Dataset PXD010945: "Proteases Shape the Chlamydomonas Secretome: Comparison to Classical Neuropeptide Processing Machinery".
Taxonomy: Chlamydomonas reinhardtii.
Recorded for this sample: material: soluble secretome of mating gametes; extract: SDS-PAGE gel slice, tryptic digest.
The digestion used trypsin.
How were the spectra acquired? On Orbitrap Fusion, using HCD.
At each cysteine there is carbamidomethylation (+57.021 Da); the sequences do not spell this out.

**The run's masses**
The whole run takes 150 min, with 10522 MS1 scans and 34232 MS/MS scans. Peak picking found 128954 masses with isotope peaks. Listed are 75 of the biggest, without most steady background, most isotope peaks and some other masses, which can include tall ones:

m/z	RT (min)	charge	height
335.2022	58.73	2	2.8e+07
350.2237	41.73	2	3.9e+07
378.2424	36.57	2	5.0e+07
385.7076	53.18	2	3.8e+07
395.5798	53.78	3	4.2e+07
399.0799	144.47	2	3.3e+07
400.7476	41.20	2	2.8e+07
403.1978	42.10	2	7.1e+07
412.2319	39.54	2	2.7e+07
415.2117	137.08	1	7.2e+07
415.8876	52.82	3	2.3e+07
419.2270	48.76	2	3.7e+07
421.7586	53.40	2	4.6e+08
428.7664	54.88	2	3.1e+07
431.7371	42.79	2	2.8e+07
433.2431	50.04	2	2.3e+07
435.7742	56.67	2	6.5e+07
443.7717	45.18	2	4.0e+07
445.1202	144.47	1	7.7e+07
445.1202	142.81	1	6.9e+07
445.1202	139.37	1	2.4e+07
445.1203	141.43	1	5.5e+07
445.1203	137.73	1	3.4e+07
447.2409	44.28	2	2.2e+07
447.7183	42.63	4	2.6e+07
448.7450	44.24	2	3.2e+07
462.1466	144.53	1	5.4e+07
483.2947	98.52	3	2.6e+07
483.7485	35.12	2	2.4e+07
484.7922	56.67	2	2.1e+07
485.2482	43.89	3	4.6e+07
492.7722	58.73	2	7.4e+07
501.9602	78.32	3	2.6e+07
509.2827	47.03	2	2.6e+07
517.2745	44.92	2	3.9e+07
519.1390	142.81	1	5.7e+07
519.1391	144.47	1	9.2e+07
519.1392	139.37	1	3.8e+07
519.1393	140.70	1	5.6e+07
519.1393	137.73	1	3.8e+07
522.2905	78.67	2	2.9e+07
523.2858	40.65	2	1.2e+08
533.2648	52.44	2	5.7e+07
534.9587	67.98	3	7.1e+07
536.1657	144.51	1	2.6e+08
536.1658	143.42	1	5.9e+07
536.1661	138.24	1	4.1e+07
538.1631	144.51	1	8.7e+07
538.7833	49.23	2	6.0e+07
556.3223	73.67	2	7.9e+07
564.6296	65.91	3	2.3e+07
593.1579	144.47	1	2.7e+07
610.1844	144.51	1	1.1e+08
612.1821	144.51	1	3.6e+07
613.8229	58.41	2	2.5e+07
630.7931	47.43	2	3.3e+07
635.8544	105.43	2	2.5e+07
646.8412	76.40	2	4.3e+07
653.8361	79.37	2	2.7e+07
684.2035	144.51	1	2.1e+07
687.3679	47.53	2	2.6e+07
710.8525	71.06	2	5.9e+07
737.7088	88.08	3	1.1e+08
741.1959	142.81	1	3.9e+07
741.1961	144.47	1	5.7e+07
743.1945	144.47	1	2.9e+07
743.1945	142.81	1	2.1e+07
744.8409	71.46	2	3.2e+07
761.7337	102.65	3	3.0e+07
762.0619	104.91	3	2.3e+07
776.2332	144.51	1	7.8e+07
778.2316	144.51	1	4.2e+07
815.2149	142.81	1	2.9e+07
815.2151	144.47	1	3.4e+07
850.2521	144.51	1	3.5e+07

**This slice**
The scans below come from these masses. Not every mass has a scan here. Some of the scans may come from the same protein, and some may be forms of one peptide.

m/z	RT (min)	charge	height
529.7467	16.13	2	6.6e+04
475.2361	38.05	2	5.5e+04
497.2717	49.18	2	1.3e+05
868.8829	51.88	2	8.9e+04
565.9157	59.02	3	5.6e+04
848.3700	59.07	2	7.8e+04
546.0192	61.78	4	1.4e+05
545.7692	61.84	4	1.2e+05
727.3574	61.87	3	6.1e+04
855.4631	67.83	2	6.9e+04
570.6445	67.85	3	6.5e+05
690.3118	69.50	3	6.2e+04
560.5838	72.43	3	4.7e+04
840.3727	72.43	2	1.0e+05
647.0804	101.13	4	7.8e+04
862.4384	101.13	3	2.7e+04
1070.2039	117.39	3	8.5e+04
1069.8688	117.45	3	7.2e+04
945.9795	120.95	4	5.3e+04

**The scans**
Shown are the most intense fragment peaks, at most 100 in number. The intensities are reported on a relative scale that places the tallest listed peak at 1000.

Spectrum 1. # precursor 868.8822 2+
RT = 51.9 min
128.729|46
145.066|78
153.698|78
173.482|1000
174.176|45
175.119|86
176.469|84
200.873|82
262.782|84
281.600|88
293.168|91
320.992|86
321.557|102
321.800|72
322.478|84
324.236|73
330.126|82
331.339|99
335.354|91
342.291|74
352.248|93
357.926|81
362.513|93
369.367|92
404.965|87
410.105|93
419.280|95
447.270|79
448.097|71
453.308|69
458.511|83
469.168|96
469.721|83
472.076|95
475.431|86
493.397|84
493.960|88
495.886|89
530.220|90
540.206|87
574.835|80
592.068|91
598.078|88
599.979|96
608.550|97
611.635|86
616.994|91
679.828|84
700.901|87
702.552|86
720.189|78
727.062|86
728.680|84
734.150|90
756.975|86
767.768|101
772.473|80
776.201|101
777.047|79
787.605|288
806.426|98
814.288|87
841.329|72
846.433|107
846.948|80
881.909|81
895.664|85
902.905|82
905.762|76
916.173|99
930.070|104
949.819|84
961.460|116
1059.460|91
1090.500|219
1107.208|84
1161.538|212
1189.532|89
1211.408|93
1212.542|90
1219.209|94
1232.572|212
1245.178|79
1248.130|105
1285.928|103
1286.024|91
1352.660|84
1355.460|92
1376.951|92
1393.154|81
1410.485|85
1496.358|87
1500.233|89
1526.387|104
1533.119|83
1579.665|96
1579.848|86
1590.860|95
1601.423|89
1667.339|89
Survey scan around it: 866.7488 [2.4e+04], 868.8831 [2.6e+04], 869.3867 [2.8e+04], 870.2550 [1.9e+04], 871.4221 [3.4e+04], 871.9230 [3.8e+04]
Peak labels:
175.119: y1 +R
846.433: y8
961.460: y9 +D
1090.500: y10 +E
1161.538: y11 +A
1232.572: y12 +A
Proposed peptide: SDGSSAAAEDGSDVAELR
Est. probability: 90%
Protein: Calcineurin-like phosphoesterase domain-containing protein (CHLRE_13g589870v5, A0A2K3D103)

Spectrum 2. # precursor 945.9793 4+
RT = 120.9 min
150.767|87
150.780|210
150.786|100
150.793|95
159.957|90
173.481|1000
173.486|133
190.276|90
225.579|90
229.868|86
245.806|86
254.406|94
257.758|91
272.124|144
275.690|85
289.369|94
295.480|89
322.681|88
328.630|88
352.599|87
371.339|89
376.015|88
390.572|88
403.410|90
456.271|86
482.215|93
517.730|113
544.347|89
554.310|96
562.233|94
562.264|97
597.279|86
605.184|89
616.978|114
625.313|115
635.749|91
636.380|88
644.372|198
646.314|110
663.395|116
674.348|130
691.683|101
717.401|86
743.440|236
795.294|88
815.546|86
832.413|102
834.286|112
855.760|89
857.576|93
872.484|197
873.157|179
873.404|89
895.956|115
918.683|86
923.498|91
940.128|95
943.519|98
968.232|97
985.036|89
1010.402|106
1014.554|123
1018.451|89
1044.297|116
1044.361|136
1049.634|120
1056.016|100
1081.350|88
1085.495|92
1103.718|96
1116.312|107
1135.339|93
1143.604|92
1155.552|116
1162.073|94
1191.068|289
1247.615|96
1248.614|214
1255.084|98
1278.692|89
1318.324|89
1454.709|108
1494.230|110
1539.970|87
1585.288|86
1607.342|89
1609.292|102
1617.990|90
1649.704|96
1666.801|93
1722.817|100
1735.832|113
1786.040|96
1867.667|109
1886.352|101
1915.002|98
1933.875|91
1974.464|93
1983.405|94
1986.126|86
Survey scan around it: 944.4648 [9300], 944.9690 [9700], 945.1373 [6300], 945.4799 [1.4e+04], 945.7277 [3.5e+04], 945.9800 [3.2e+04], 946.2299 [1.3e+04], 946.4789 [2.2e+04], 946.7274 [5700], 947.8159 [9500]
Peak labels:
644.372: y6
743.440: y7 +V
872.484: y8 +E
943.519: y9 +A
1014.554: y10 +A
1143.604: y11 +E
1248.614: b13
674.348: b14^2 +V
1155.552: b24^2
1191.068: b25^2 +A
1247.615: b26^2 +L
855.760: b27^3 +A
Proposed peptide: ATGEPVDLHSLAGVPAADAAHEEAALAAEAAEVDAALRV at M+2
Est. probability: 90%
Protein: ADP-ribosylglycohydrolase (CHLRE_16g674700v5, A0A2K3CVH3)

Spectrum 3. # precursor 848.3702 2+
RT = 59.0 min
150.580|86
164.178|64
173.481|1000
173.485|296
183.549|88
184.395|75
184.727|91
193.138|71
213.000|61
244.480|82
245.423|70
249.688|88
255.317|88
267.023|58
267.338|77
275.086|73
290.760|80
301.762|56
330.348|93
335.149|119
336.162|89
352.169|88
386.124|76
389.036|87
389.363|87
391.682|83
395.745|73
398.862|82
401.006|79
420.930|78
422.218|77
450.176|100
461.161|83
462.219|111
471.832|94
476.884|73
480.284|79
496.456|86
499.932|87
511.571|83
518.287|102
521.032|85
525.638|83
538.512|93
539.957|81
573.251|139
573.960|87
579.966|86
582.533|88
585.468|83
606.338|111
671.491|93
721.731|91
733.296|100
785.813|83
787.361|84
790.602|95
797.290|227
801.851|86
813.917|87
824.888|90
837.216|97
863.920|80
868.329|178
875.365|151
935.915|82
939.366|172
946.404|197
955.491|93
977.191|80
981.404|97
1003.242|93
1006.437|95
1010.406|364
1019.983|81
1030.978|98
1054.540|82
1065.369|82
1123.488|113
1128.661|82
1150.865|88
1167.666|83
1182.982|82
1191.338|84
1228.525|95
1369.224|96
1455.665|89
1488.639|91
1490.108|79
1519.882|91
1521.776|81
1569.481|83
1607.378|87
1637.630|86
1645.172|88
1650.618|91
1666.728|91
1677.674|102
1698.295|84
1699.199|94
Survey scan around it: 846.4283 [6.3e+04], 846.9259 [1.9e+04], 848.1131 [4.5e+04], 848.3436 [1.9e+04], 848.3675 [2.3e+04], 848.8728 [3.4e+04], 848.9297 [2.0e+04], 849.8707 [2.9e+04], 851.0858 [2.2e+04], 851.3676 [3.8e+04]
Peak labels:
335.149: y2 +CR
450.176: y3 +D
797.290: y6 +AM(ox)E
868.329: y7 +A
939.366: y8 +A
1010.406: y9 +A
1123.488: y10 +L
573.251: b5
733.296: y6-CH4SO
875.365: y8-CH4SO
946.404: y9-CH4SO
Proposed peptide: LTDDQLAAAAM(ox)EDCR
Est. probability: 90%
Protein: ADP-ribosylglycohydrolase (CHLRE_16g674700v5, A0A2K3CVH3)

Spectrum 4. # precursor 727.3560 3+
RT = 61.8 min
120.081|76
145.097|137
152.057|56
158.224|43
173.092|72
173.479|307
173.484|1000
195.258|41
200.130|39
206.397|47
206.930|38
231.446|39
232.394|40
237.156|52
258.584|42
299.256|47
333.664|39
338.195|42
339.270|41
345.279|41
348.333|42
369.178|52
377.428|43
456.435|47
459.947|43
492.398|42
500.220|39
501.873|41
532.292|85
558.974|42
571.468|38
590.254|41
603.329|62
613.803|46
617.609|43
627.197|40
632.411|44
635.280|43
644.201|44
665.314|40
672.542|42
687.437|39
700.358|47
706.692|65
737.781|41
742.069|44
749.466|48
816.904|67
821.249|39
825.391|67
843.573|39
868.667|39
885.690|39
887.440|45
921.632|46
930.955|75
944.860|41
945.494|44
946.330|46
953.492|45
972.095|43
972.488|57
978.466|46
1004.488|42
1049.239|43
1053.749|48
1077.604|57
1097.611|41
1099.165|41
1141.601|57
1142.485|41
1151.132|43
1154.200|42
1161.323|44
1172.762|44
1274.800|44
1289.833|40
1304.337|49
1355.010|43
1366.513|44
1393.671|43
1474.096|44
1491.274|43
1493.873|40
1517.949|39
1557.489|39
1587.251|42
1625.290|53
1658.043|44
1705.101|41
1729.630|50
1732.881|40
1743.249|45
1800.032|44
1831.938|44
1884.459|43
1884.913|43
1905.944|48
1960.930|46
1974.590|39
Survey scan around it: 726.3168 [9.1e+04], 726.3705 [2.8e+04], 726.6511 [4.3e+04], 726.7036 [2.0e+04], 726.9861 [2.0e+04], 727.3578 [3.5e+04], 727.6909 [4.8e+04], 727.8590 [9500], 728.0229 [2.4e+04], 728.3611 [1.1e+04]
Peak labels:
532.292: y4
603.329: y5 +A
1141.601: y11
887.440: y17^2
930.955: y18^2 +S
1004.488: y19^2 +F
173.092: b2 +TA
749.466: y7-CH4SO
1077.604: y11-CH4SO
972.488: y19-CH4SO^2
145.097: a2
120.081: imm(F)
Proposed peptide: TAFSAATHHDPSSGPLAPIM(ox)R
Est. probability: 90%
Protein: ADP-ribosylglycohydrolase (CHLRE_16g674700v5, A0A2K3CVH3)

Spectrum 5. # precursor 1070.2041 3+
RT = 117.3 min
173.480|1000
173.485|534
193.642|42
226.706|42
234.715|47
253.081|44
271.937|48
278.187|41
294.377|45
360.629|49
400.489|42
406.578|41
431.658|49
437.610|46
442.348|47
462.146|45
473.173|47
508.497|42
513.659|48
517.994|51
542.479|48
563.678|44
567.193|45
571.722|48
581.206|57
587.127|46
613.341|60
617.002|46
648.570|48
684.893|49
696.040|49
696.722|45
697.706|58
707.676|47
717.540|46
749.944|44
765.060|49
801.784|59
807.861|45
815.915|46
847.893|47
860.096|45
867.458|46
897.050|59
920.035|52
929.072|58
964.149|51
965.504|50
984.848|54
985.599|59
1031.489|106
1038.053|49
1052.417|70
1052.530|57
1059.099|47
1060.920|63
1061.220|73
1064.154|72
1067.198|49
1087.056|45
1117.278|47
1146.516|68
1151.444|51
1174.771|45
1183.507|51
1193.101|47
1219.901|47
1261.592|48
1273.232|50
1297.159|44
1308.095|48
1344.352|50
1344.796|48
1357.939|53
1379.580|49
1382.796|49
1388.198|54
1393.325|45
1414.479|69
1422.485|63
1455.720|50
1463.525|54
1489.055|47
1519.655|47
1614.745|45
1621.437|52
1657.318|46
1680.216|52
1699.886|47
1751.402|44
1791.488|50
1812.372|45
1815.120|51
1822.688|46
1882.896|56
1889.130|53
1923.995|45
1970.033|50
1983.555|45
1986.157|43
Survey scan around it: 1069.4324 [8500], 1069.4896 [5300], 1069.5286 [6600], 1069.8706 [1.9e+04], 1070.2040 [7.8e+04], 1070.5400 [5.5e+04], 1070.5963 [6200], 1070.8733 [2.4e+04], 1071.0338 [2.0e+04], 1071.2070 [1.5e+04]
Peak labels:
1031.489: y9
1146.516: y10 +D
965.504: b10
1052.530: b11 +S
Proposed peptide: QPAAQAIDGLSPVLESAATQLDGPWQTAESR at M+1
Est. probability: 60%
Protein: Nudix hydrolase domain-containing protein (CHLRE_03g189450v5, A0A2K3DY86), if the peptide is right

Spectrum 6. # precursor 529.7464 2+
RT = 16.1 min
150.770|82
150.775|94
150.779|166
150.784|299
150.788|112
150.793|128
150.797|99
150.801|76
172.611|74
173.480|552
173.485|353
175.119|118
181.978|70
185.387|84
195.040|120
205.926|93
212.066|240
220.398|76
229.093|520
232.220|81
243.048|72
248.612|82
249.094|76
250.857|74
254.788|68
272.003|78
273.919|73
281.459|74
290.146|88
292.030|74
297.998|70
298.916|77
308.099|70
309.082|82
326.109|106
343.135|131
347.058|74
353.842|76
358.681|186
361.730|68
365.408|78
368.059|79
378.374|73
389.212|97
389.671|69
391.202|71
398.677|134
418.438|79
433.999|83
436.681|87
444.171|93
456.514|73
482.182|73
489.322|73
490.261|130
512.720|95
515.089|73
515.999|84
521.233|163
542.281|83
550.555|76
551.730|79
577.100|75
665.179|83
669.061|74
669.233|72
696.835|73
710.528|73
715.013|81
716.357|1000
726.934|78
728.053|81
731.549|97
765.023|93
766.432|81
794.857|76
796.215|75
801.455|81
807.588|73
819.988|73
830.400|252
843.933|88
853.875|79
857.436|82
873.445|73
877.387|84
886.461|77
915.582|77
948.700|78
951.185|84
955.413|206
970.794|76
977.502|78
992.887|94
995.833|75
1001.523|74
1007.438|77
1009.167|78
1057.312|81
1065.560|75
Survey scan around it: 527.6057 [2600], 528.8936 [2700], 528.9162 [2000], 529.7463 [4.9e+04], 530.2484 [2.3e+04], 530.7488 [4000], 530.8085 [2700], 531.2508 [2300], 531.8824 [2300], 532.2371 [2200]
Peak labels:
175.119: y1 +R
290.146: y2 +D
389.212: y3 +V
490.261: y4 +T
716.357: y6 +PE
358.681: y6^2
830.400: y7 +N
229.093: b2 +NN
343.135: b3 +N
212.066: b2-NH3
326.109: b3-NH3
521.233: precursor-NH3^2
Proposed peptide: NNNPETVDR
Est. probability: 99%
Protein: ADP-ribosylglycohydrolase (CHLRE_16g674700v5, A0A2K3CVH3)

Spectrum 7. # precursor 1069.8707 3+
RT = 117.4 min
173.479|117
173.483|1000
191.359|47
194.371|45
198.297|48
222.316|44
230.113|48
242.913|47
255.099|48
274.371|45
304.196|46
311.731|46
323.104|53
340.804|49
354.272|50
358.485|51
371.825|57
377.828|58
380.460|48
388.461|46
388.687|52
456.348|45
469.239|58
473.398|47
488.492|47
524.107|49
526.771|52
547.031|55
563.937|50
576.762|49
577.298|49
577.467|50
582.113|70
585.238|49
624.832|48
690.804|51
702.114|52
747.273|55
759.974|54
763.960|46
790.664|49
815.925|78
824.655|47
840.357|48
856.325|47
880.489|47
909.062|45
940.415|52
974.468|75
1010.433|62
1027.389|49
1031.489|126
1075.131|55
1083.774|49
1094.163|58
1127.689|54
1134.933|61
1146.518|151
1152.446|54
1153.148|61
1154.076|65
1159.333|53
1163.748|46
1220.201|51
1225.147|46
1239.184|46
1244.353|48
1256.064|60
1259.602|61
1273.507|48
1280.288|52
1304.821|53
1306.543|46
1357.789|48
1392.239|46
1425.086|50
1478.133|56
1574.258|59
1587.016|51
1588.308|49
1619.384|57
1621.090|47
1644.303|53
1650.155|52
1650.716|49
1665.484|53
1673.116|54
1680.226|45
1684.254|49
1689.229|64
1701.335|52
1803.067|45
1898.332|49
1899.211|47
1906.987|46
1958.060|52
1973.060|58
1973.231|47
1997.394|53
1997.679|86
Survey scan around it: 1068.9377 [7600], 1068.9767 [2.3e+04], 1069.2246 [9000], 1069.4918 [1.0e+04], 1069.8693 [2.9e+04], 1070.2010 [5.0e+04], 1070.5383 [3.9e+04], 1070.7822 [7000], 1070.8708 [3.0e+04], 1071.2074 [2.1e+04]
Peak labels:
974.468: y8
1031.489: y9 +G
1146.518: y10 +D
1259.602: y11 +L
Proposed peptide: QPAAQAIDGLSPVLESAATQLDGPWQTAESR
Est. probability: 60%
Protein: Nudix hydrolase domain-containing protein (CHLRE_03g189450v5, A0A2K3DY86), if the peptide is right

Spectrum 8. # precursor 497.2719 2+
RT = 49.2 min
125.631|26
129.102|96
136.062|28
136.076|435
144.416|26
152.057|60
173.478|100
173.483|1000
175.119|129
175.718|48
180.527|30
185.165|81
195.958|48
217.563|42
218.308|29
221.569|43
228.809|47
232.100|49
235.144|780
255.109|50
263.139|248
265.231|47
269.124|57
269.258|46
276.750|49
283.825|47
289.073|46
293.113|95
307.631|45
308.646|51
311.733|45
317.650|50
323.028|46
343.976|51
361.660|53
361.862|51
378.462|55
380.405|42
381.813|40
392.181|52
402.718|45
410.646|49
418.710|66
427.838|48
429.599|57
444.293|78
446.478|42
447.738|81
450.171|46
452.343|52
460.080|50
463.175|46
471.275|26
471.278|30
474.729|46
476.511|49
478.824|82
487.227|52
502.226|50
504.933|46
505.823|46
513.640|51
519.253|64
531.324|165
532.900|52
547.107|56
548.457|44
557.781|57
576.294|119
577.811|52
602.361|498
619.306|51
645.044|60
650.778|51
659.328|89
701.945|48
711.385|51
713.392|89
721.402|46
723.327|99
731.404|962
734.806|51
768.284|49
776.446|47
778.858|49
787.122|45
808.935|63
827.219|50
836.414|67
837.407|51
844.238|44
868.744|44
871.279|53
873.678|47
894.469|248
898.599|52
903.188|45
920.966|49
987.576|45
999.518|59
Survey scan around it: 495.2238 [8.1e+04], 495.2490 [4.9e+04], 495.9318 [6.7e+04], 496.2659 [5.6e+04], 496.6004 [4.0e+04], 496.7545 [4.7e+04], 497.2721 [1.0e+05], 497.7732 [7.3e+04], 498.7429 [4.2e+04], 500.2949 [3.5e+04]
Peak labels:
175.119: y1 +R
444.293: y4 +GVL
531.324: y5 +S
602.361: y6 +A
731.404: y7 +E
894.469: y8 +Y
447.738: y8^2
263.139: b2 +VY
392.181: b3 +E
713.392: y7-H2O
235.144: a2
293.113: int. YE
136.076: imm(Y)
Proposed peptide: VYEASGVLR
Est. probability: 99%
Protein: Calcineurin-like phosphoesterase domain-containing protein (CHLRE_13g589870v5, A0A2K3D103)

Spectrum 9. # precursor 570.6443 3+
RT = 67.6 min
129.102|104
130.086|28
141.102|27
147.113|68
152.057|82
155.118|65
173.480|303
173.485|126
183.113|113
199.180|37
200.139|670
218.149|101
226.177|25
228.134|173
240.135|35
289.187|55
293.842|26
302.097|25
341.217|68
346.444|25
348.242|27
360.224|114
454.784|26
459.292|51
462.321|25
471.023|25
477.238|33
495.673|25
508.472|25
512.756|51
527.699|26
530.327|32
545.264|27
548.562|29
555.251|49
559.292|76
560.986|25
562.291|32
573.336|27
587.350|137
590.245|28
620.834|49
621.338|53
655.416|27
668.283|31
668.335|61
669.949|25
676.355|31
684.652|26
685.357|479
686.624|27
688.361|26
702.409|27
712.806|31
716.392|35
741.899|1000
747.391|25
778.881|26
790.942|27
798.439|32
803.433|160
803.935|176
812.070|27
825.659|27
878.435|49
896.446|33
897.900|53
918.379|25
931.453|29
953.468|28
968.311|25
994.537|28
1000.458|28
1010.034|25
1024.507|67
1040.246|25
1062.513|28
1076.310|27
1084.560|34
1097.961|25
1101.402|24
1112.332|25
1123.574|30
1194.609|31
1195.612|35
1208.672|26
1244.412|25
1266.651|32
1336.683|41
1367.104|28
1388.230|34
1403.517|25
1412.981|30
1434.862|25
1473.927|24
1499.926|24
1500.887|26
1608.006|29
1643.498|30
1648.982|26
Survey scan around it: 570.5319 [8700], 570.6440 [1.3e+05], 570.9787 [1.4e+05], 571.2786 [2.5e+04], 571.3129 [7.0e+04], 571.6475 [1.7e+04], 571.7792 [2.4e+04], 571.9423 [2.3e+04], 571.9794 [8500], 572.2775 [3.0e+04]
Peak labels:
147.113: y1 +K
218.149: y2 +A
289.187: y3 +A
360.224: y4 +A
459.292: y5 +V
530.327: y6 +A
587.350: y7 +G
716.392: y8 +E
1084.560: y12
620.834: y13^2 +R
685.357: y14^2 +E
741.899: y15^2 +I
798.439: y16^2 +L
228.134: b2 +NL
341.217: b3 +I
994.537: b9
1123.574: b10 +E
562.291: b10^2
129.102: y1-H2O
130.086: y1-NH3
676.355: y14-H2O^2
878.435: b8-NH3
200.139: a2
621.338: y13^2 13C
Proposed peptide: NLIERPGDVEGAVAAAK
Est. probability: 99%
Protein: ADP-ribosylglycohydrolase (CHLRE_16g674700v5, A0A2K3CVH3)

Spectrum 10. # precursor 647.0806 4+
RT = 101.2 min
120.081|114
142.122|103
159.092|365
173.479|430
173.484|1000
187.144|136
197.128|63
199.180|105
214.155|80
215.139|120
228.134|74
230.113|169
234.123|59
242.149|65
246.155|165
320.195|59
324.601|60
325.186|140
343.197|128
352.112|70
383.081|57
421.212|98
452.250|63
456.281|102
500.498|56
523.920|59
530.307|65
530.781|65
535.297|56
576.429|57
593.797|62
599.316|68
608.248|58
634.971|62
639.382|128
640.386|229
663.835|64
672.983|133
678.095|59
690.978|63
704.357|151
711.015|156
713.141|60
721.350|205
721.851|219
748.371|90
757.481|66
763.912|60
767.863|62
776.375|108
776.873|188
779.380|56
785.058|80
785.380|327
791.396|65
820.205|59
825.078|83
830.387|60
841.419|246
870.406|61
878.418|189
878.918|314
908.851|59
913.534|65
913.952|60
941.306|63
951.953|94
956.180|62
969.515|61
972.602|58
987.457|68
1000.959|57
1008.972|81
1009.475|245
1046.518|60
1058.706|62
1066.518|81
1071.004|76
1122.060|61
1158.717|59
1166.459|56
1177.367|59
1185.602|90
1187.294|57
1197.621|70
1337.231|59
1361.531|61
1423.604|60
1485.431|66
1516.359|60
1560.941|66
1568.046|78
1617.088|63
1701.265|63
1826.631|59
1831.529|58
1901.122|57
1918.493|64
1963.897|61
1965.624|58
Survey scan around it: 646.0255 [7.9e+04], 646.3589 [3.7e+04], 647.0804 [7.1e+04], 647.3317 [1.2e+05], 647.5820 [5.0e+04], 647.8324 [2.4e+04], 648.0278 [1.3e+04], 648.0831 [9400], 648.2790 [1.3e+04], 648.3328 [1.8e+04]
Peak labels:
246.155: y2 +AR
704.357: y6
841.419: y7 +H
421.212: y7^2
969.515: y8 +K
1197.621: y10 +EV
599.316: y10^2
663.835: y11^2 +E
721.350: y12^2 +D
785.380: y13^2 +Q
523.920: y13^3
878.418: y14^2 +W
951.953: y15^2 +F
634.971: y15^3
1008.972: y16^2 +N
672.983: y16^3
1122.060: y18^2 +LI
748.371: y18^3
215.139: b2 +LT
343.197: b3 +Q
456.281: b4 +L
776.375: y13-H2O^2
776.873: y13-NH3^2
197.128: b2-H2O
325.186: b3-H2O
187.144: a2
120.081: imm(F)
159.092: imm(W)
721.851: y12^2 13C
878.918: y14^2 13C
Proposed peptide: LTQLINFWQDEEVKHTVEEAR
Est. probability: 99%
Protein: 30S ribosomal protein 3, chloroplastic (CHLRE_02g083950v5, A8I8A3)

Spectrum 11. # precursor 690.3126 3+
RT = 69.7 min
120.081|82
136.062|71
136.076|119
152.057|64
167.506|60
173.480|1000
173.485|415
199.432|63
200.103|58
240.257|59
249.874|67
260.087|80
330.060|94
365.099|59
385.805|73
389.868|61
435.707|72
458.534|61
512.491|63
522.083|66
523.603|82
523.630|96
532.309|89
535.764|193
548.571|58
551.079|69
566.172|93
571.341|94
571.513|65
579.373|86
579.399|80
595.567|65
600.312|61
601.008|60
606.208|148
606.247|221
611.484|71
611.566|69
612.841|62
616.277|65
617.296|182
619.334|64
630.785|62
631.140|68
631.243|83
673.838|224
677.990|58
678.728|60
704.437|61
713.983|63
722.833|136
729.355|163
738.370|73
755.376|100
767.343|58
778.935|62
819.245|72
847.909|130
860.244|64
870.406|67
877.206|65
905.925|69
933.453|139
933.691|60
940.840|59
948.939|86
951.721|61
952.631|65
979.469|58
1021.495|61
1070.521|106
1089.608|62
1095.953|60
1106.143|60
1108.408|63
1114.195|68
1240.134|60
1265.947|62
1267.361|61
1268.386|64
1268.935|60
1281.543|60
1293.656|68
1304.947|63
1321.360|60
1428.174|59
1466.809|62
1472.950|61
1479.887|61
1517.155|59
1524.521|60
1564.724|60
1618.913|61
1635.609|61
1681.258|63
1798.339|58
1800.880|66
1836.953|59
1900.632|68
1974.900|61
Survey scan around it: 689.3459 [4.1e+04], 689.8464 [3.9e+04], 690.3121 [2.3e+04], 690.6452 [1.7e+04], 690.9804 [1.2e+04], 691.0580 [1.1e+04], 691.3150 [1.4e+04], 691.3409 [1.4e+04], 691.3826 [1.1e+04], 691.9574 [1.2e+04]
Peak labels:
755.376: y7
870.406: y8 +D
435.707: y8^2
1070.521: y10 +TV
535.764: y10^2
617.296: y11^2 +Y
673.838: y12^2 +L
847.909: y15^2 +GYQ
948.939: y17^2 +SD
260.087: b3 +GDS
600.312: y6-H2O
729.355: y13-NH3^2
136.076: imm(Y)
Proposed peptide: GDSDGYQLYTVDHDTGGLR
Est. probability: 90%
Protein: Calcineurin-like phosphoesterase domain-containing protein (CHLRE_13g589870v5, A0A2K3D103)

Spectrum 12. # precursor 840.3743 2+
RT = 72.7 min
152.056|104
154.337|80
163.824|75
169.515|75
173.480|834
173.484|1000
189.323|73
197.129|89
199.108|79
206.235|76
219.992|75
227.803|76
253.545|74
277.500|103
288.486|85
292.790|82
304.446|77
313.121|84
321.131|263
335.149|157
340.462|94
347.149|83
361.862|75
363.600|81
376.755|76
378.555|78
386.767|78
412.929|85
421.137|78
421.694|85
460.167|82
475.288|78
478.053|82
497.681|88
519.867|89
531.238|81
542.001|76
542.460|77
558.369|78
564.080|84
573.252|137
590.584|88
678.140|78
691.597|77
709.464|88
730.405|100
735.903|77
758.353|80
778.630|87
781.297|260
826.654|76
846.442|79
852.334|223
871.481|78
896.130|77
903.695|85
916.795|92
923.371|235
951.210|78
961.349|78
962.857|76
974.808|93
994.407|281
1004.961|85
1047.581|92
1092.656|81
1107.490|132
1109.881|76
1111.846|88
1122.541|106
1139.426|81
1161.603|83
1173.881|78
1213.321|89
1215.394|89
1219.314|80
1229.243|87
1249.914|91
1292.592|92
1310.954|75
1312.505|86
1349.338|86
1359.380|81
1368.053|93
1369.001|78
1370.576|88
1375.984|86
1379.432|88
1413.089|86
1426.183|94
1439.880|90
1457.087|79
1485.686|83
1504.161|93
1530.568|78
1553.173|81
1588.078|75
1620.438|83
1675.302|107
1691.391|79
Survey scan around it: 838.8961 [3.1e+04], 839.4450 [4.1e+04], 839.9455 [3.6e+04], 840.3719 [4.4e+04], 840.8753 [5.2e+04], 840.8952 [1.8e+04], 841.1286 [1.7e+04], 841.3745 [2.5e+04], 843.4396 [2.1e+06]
Compared with scan 3, this peptide measures about 15.99 Da lighter. Shared peaks include that scan's b5 and y2. Moved by the same mass: that scan's y6 to 781.297, y7 to 852.334, y8 to 923.371, y9 to 994.407, y10 to 1107.490.
Peak labels:
335.149: y2 +CR
781.297: y6
852.334: y7 +A
923.371: y8 +A
994.407: y9 +A
1107.490: y10 +L
573.252: b5
197.129: b2-H2O
Proposed peptide: LTDDQLAAAAMEDCR
Est. probability: 90%
Protein: ADP-ribosylglycohydrolase (CHLRE_16g674700v5, A0A2K3CVH3)

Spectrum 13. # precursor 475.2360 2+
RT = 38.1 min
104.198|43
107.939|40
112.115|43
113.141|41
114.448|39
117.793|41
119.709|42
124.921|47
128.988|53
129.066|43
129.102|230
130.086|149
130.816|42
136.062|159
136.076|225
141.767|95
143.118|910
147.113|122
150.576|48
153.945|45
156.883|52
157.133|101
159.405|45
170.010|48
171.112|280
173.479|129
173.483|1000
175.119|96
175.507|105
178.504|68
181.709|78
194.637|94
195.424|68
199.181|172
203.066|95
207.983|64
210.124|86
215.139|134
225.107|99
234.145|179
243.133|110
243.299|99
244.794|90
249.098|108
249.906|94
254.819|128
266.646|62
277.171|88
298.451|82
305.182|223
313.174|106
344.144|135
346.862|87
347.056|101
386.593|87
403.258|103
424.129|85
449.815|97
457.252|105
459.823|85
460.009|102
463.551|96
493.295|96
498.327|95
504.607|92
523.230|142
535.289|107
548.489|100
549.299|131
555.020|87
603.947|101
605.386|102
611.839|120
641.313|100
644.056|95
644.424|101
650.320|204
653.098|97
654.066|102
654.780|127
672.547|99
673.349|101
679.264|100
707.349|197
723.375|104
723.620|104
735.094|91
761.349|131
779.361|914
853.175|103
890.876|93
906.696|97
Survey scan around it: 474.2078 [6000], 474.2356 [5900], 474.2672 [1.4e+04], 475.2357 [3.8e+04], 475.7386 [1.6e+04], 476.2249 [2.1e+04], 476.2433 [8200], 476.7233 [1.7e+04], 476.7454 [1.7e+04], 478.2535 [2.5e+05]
Peak labels:
147.113: y1 +K
234.145: y2 +S
305.182: y3 +A
535.289: y5 +VM
650.320: y6 +D
779.361: y7 +E
171.112: b2 +AV
129.102: y1-H2O
130.086: y1-NH3
761.349: y7-H2O
143.118: a2
344.144: int. VED
Proposed peptide: AVEDVMASK
Est. probability: 99%
Protein: 30S ribosomal protein 3, chloroplastic (CHLRE_02g083950v5, A8I8A3)

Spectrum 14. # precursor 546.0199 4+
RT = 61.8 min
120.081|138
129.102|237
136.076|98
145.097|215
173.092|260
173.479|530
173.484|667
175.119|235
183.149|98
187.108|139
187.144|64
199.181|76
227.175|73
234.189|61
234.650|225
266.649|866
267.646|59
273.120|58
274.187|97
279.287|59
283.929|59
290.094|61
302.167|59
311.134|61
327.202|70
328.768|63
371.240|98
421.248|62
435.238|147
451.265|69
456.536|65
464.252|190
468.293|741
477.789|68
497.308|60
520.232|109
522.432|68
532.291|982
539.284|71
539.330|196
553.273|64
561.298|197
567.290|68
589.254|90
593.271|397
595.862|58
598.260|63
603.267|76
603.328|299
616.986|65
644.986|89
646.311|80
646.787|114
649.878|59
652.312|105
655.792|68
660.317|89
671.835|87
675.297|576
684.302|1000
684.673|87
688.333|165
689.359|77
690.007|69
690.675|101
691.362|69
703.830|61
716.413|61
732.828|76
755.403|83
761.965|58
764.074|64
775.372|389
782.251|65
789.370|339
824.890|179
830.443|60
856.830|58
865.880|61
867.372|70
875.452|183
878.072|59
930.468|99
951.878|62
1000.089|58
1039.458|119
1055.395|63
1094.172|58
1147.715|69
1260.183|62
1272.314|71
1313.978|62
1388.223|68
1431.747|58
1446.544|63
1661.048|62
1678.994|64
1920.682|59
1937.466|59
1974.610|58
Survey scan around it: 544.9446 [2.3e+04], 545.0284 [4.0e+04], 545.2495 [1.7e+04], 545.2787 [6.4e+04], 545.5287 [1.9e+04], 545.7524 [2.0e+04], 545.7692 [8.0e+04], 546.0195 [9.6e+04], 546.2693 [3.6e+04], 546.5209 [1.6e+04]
Peak labels:
175.119: y1 +R
435.238: y3 +IM(ox)
532.291: y4 +P
266.649: y4^2
603.328: y5 +A
302.167: y5^2
716.413: y6 +L
173.092: b2 +TA
1039.458: b10
520.232: b10^2
655.792: b13^2 +PSS
684.302: b14^2 +G
456.536: b14^3
732.828: b15^2 +P
789.370: b16^2 +L
824.890: b17^2 +A
371.240: y3-CH4SO
468.293: y4-CH4SO
234.650: y4-CH4SO^2
539.330: y5-CH4SO
603.267: b12-H2O^2
646.787: b13-H2O^2
675.297: b14-H2O^2
145.097: a2
539.284: int. PSSGPL
120.081: imm(F)
Proposed peptide: TAFSAATHHDPSSGPLAPIM(ox)R at M+1
Est. probability: 90%
Protein: ADP-ribosylglycohydrolase (CHLRE_16g674700v5, A0A2K3CVH3)

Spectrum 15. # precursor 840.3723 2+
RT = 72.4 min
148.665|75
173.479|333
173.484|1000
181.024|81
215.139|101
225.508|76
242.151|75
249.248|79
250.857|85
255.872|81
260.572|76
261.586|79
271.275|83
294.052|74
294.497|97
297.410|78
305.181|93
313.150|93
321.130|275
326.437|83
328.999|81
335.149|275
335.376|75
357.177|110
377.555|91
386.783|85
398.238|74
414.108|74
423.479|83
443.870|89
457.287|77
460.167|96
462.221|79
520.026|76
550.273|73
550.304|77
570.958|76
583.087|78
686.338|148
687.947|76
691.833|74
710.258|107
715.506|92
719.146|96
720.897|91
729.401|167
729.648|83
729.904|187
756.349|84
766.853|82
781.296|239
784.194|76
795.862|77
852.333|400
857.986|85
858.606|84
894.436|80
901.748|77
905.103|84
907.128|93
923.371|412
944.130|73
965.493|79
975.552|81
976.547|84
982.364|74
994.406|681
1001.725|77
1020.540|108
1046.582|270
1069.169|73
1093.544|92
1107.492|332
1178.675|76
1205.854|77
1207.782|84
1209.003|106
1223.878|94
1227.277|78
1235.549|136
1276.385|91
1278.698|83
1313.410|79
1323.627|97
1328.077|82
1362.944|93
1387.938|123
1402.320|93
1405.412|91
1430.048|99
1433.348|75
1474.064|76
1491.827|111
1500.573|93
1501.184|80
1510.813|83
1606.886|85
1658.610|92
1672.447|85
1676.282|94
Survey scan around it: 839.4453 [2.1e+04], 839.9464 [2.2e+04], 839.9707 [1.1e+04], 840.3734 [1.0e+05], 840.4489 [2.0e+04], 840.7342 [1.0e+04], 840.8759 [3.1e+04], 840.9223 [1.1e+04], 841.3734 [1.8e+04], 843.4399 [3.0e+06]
The same precursor as scan 12 and at about the same time. The peaks in common include scan 12's y2, y6, y7, y8, y9 and y10.
Peak labels:
335.149: y2 +CR
710.258: y5 +MED
781.296: y6 +A
852.333: y7 +A
923.371: y8 +A
994.406: y9 +A
1107.492: y10 +L
1235.549: y11 +Q
215.139: b2 +LT
686.338: b6
357.177: int. DQL
460.167: int. TDDQ
Proposed peptide: LTDDQLAAAAMEDCR
Est. probability: 99%
Protein: ADP-ribosylglycohydrolase (CHLRE_16g674700v5, A0A2K3CVH3)

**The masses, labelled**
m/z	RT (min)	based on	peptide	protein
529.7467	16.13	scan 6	NNNPETVDR	ADP-ribosylglycohydrolase (A0A2K3CVH3)
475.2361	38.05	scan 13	AVEDVMASK	30S ribosomal protein 3, chloroplastic (A8I8A3)
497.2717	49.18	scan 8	VYEASGVLR	Calcineurin-like phosphoesterase domain-containing protein (A0A2K3D103)
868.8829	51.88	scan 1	SDGSSAAAEDGSDVAELR	Calcineurin-like phosphoesterase domain-containing protein (A0A2K3D103)
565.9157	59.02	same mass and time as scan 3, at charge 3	LTDDQLAAAAM(ox)EDCR	ADP-ribosylglycohydrolase (A0A2K3CVH3)
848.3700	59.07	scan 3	LTDDQLAAAAM(ox)EDCR	ADP-ribosylglycohydrolase (A0A2K3CVH3)
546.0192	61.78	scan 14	TAFSAATHHDPSSGPLAPIM(ox)R at M+1	ADP-ribosylglycohydrolase (A0A2K3CVH3)
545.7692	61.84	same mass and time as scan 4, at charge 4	TAFSAATHHDPSSGPLAPIM(ox)R	ADP-ribosylglycohydrolase (A0A2K3CVH3)
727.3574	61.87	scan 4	TAFSAATHHDPSSGPLAPIM(ox)R	ADP-ribosylglycohydrolase (A0A2K3CVH3)
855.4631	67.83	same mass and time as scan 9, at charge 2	NLIERPGDVEGAVAAAK	ADP-ribosylglycohydrolase (A0A2K3CVH3)
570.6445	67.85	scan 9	NLIERPGDVEGAVAAAK	ADP-ribosylglycohydrolase (A0A2K3CVH3)
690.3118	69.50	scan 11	GDSDGYQLYTVDHDTGGLR	Calcineurin-like phosphoesterase domain-containing protein (A0A2K3D103)
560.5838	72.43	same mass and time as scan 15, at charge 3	LTDDQLAAAAMEDCR	ADP-ribosylglycohydrolase (A0A2K3CVH3)
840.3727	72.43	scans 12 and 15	LTDDQLAAAAMEDCR	ADP-ribosylglycohydrolase (A0A2K3CVH3)
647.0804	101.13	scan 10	LTQLINFWQDEEVKHTVEEAR	30S ribosomal protein 3, chloroplastic (A8I8A3)
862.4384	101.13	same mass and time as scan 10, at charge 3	LTQLINFWQDEEVKHTVEEAR	30S ribosomal protein 3, chloroplastic (A8I8A3)
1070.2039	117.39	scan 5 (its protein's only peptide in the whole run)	QPAAQAIDGLSPVLESAATQLDGPWQTAESR at M+1 (uncertain)	Nudix hydrolase domain-containing protein (A0A2K3DY86), if the peptide is right (rests on one peptide)
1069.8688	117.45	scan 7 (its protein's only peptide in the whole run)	QPAAQAIDGLSPVLESAATQLDGPWQTAESR (uncertain)	Nudix hydrolase domain-containing protein (A0A2K3DY86), if the peptide is right (rests on one peptide)
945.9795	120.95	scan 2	ATGEPVDLHSLAGVPAADAAHEEAALAAEAAEVDAALRV at M+2	ADP-ribosylglycohydrolase (A0A2K3CVH3)

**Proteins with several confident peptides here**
- Scans 1, 8 and 11: 3 peptides of Calcineurin-like phosphoesterase domain-containing protein (CHLRE_13g589870v5, A0A2K3D103). These scans cover residues 305-323 and 417-443 of its 514 residues.
- Scans 2, 3, 4, 6, 9, 12, 14 and 15: 5 peptides of ADP-ribosylglycohydrolase (CHLRE_16g674700v5, A0A2K3CVH3). These scans cover residues 41-49, 115-135, 163-177, 198-214 and 341-379 of its 379 residues.
- Scans 10 and 13: 2 peptides of 30S ribosomal protein 3, chloroplastic (CHLRE_02g083950v5, A8I8A3). These scans cover residues 105-113 and 267-287 of its 298 residues.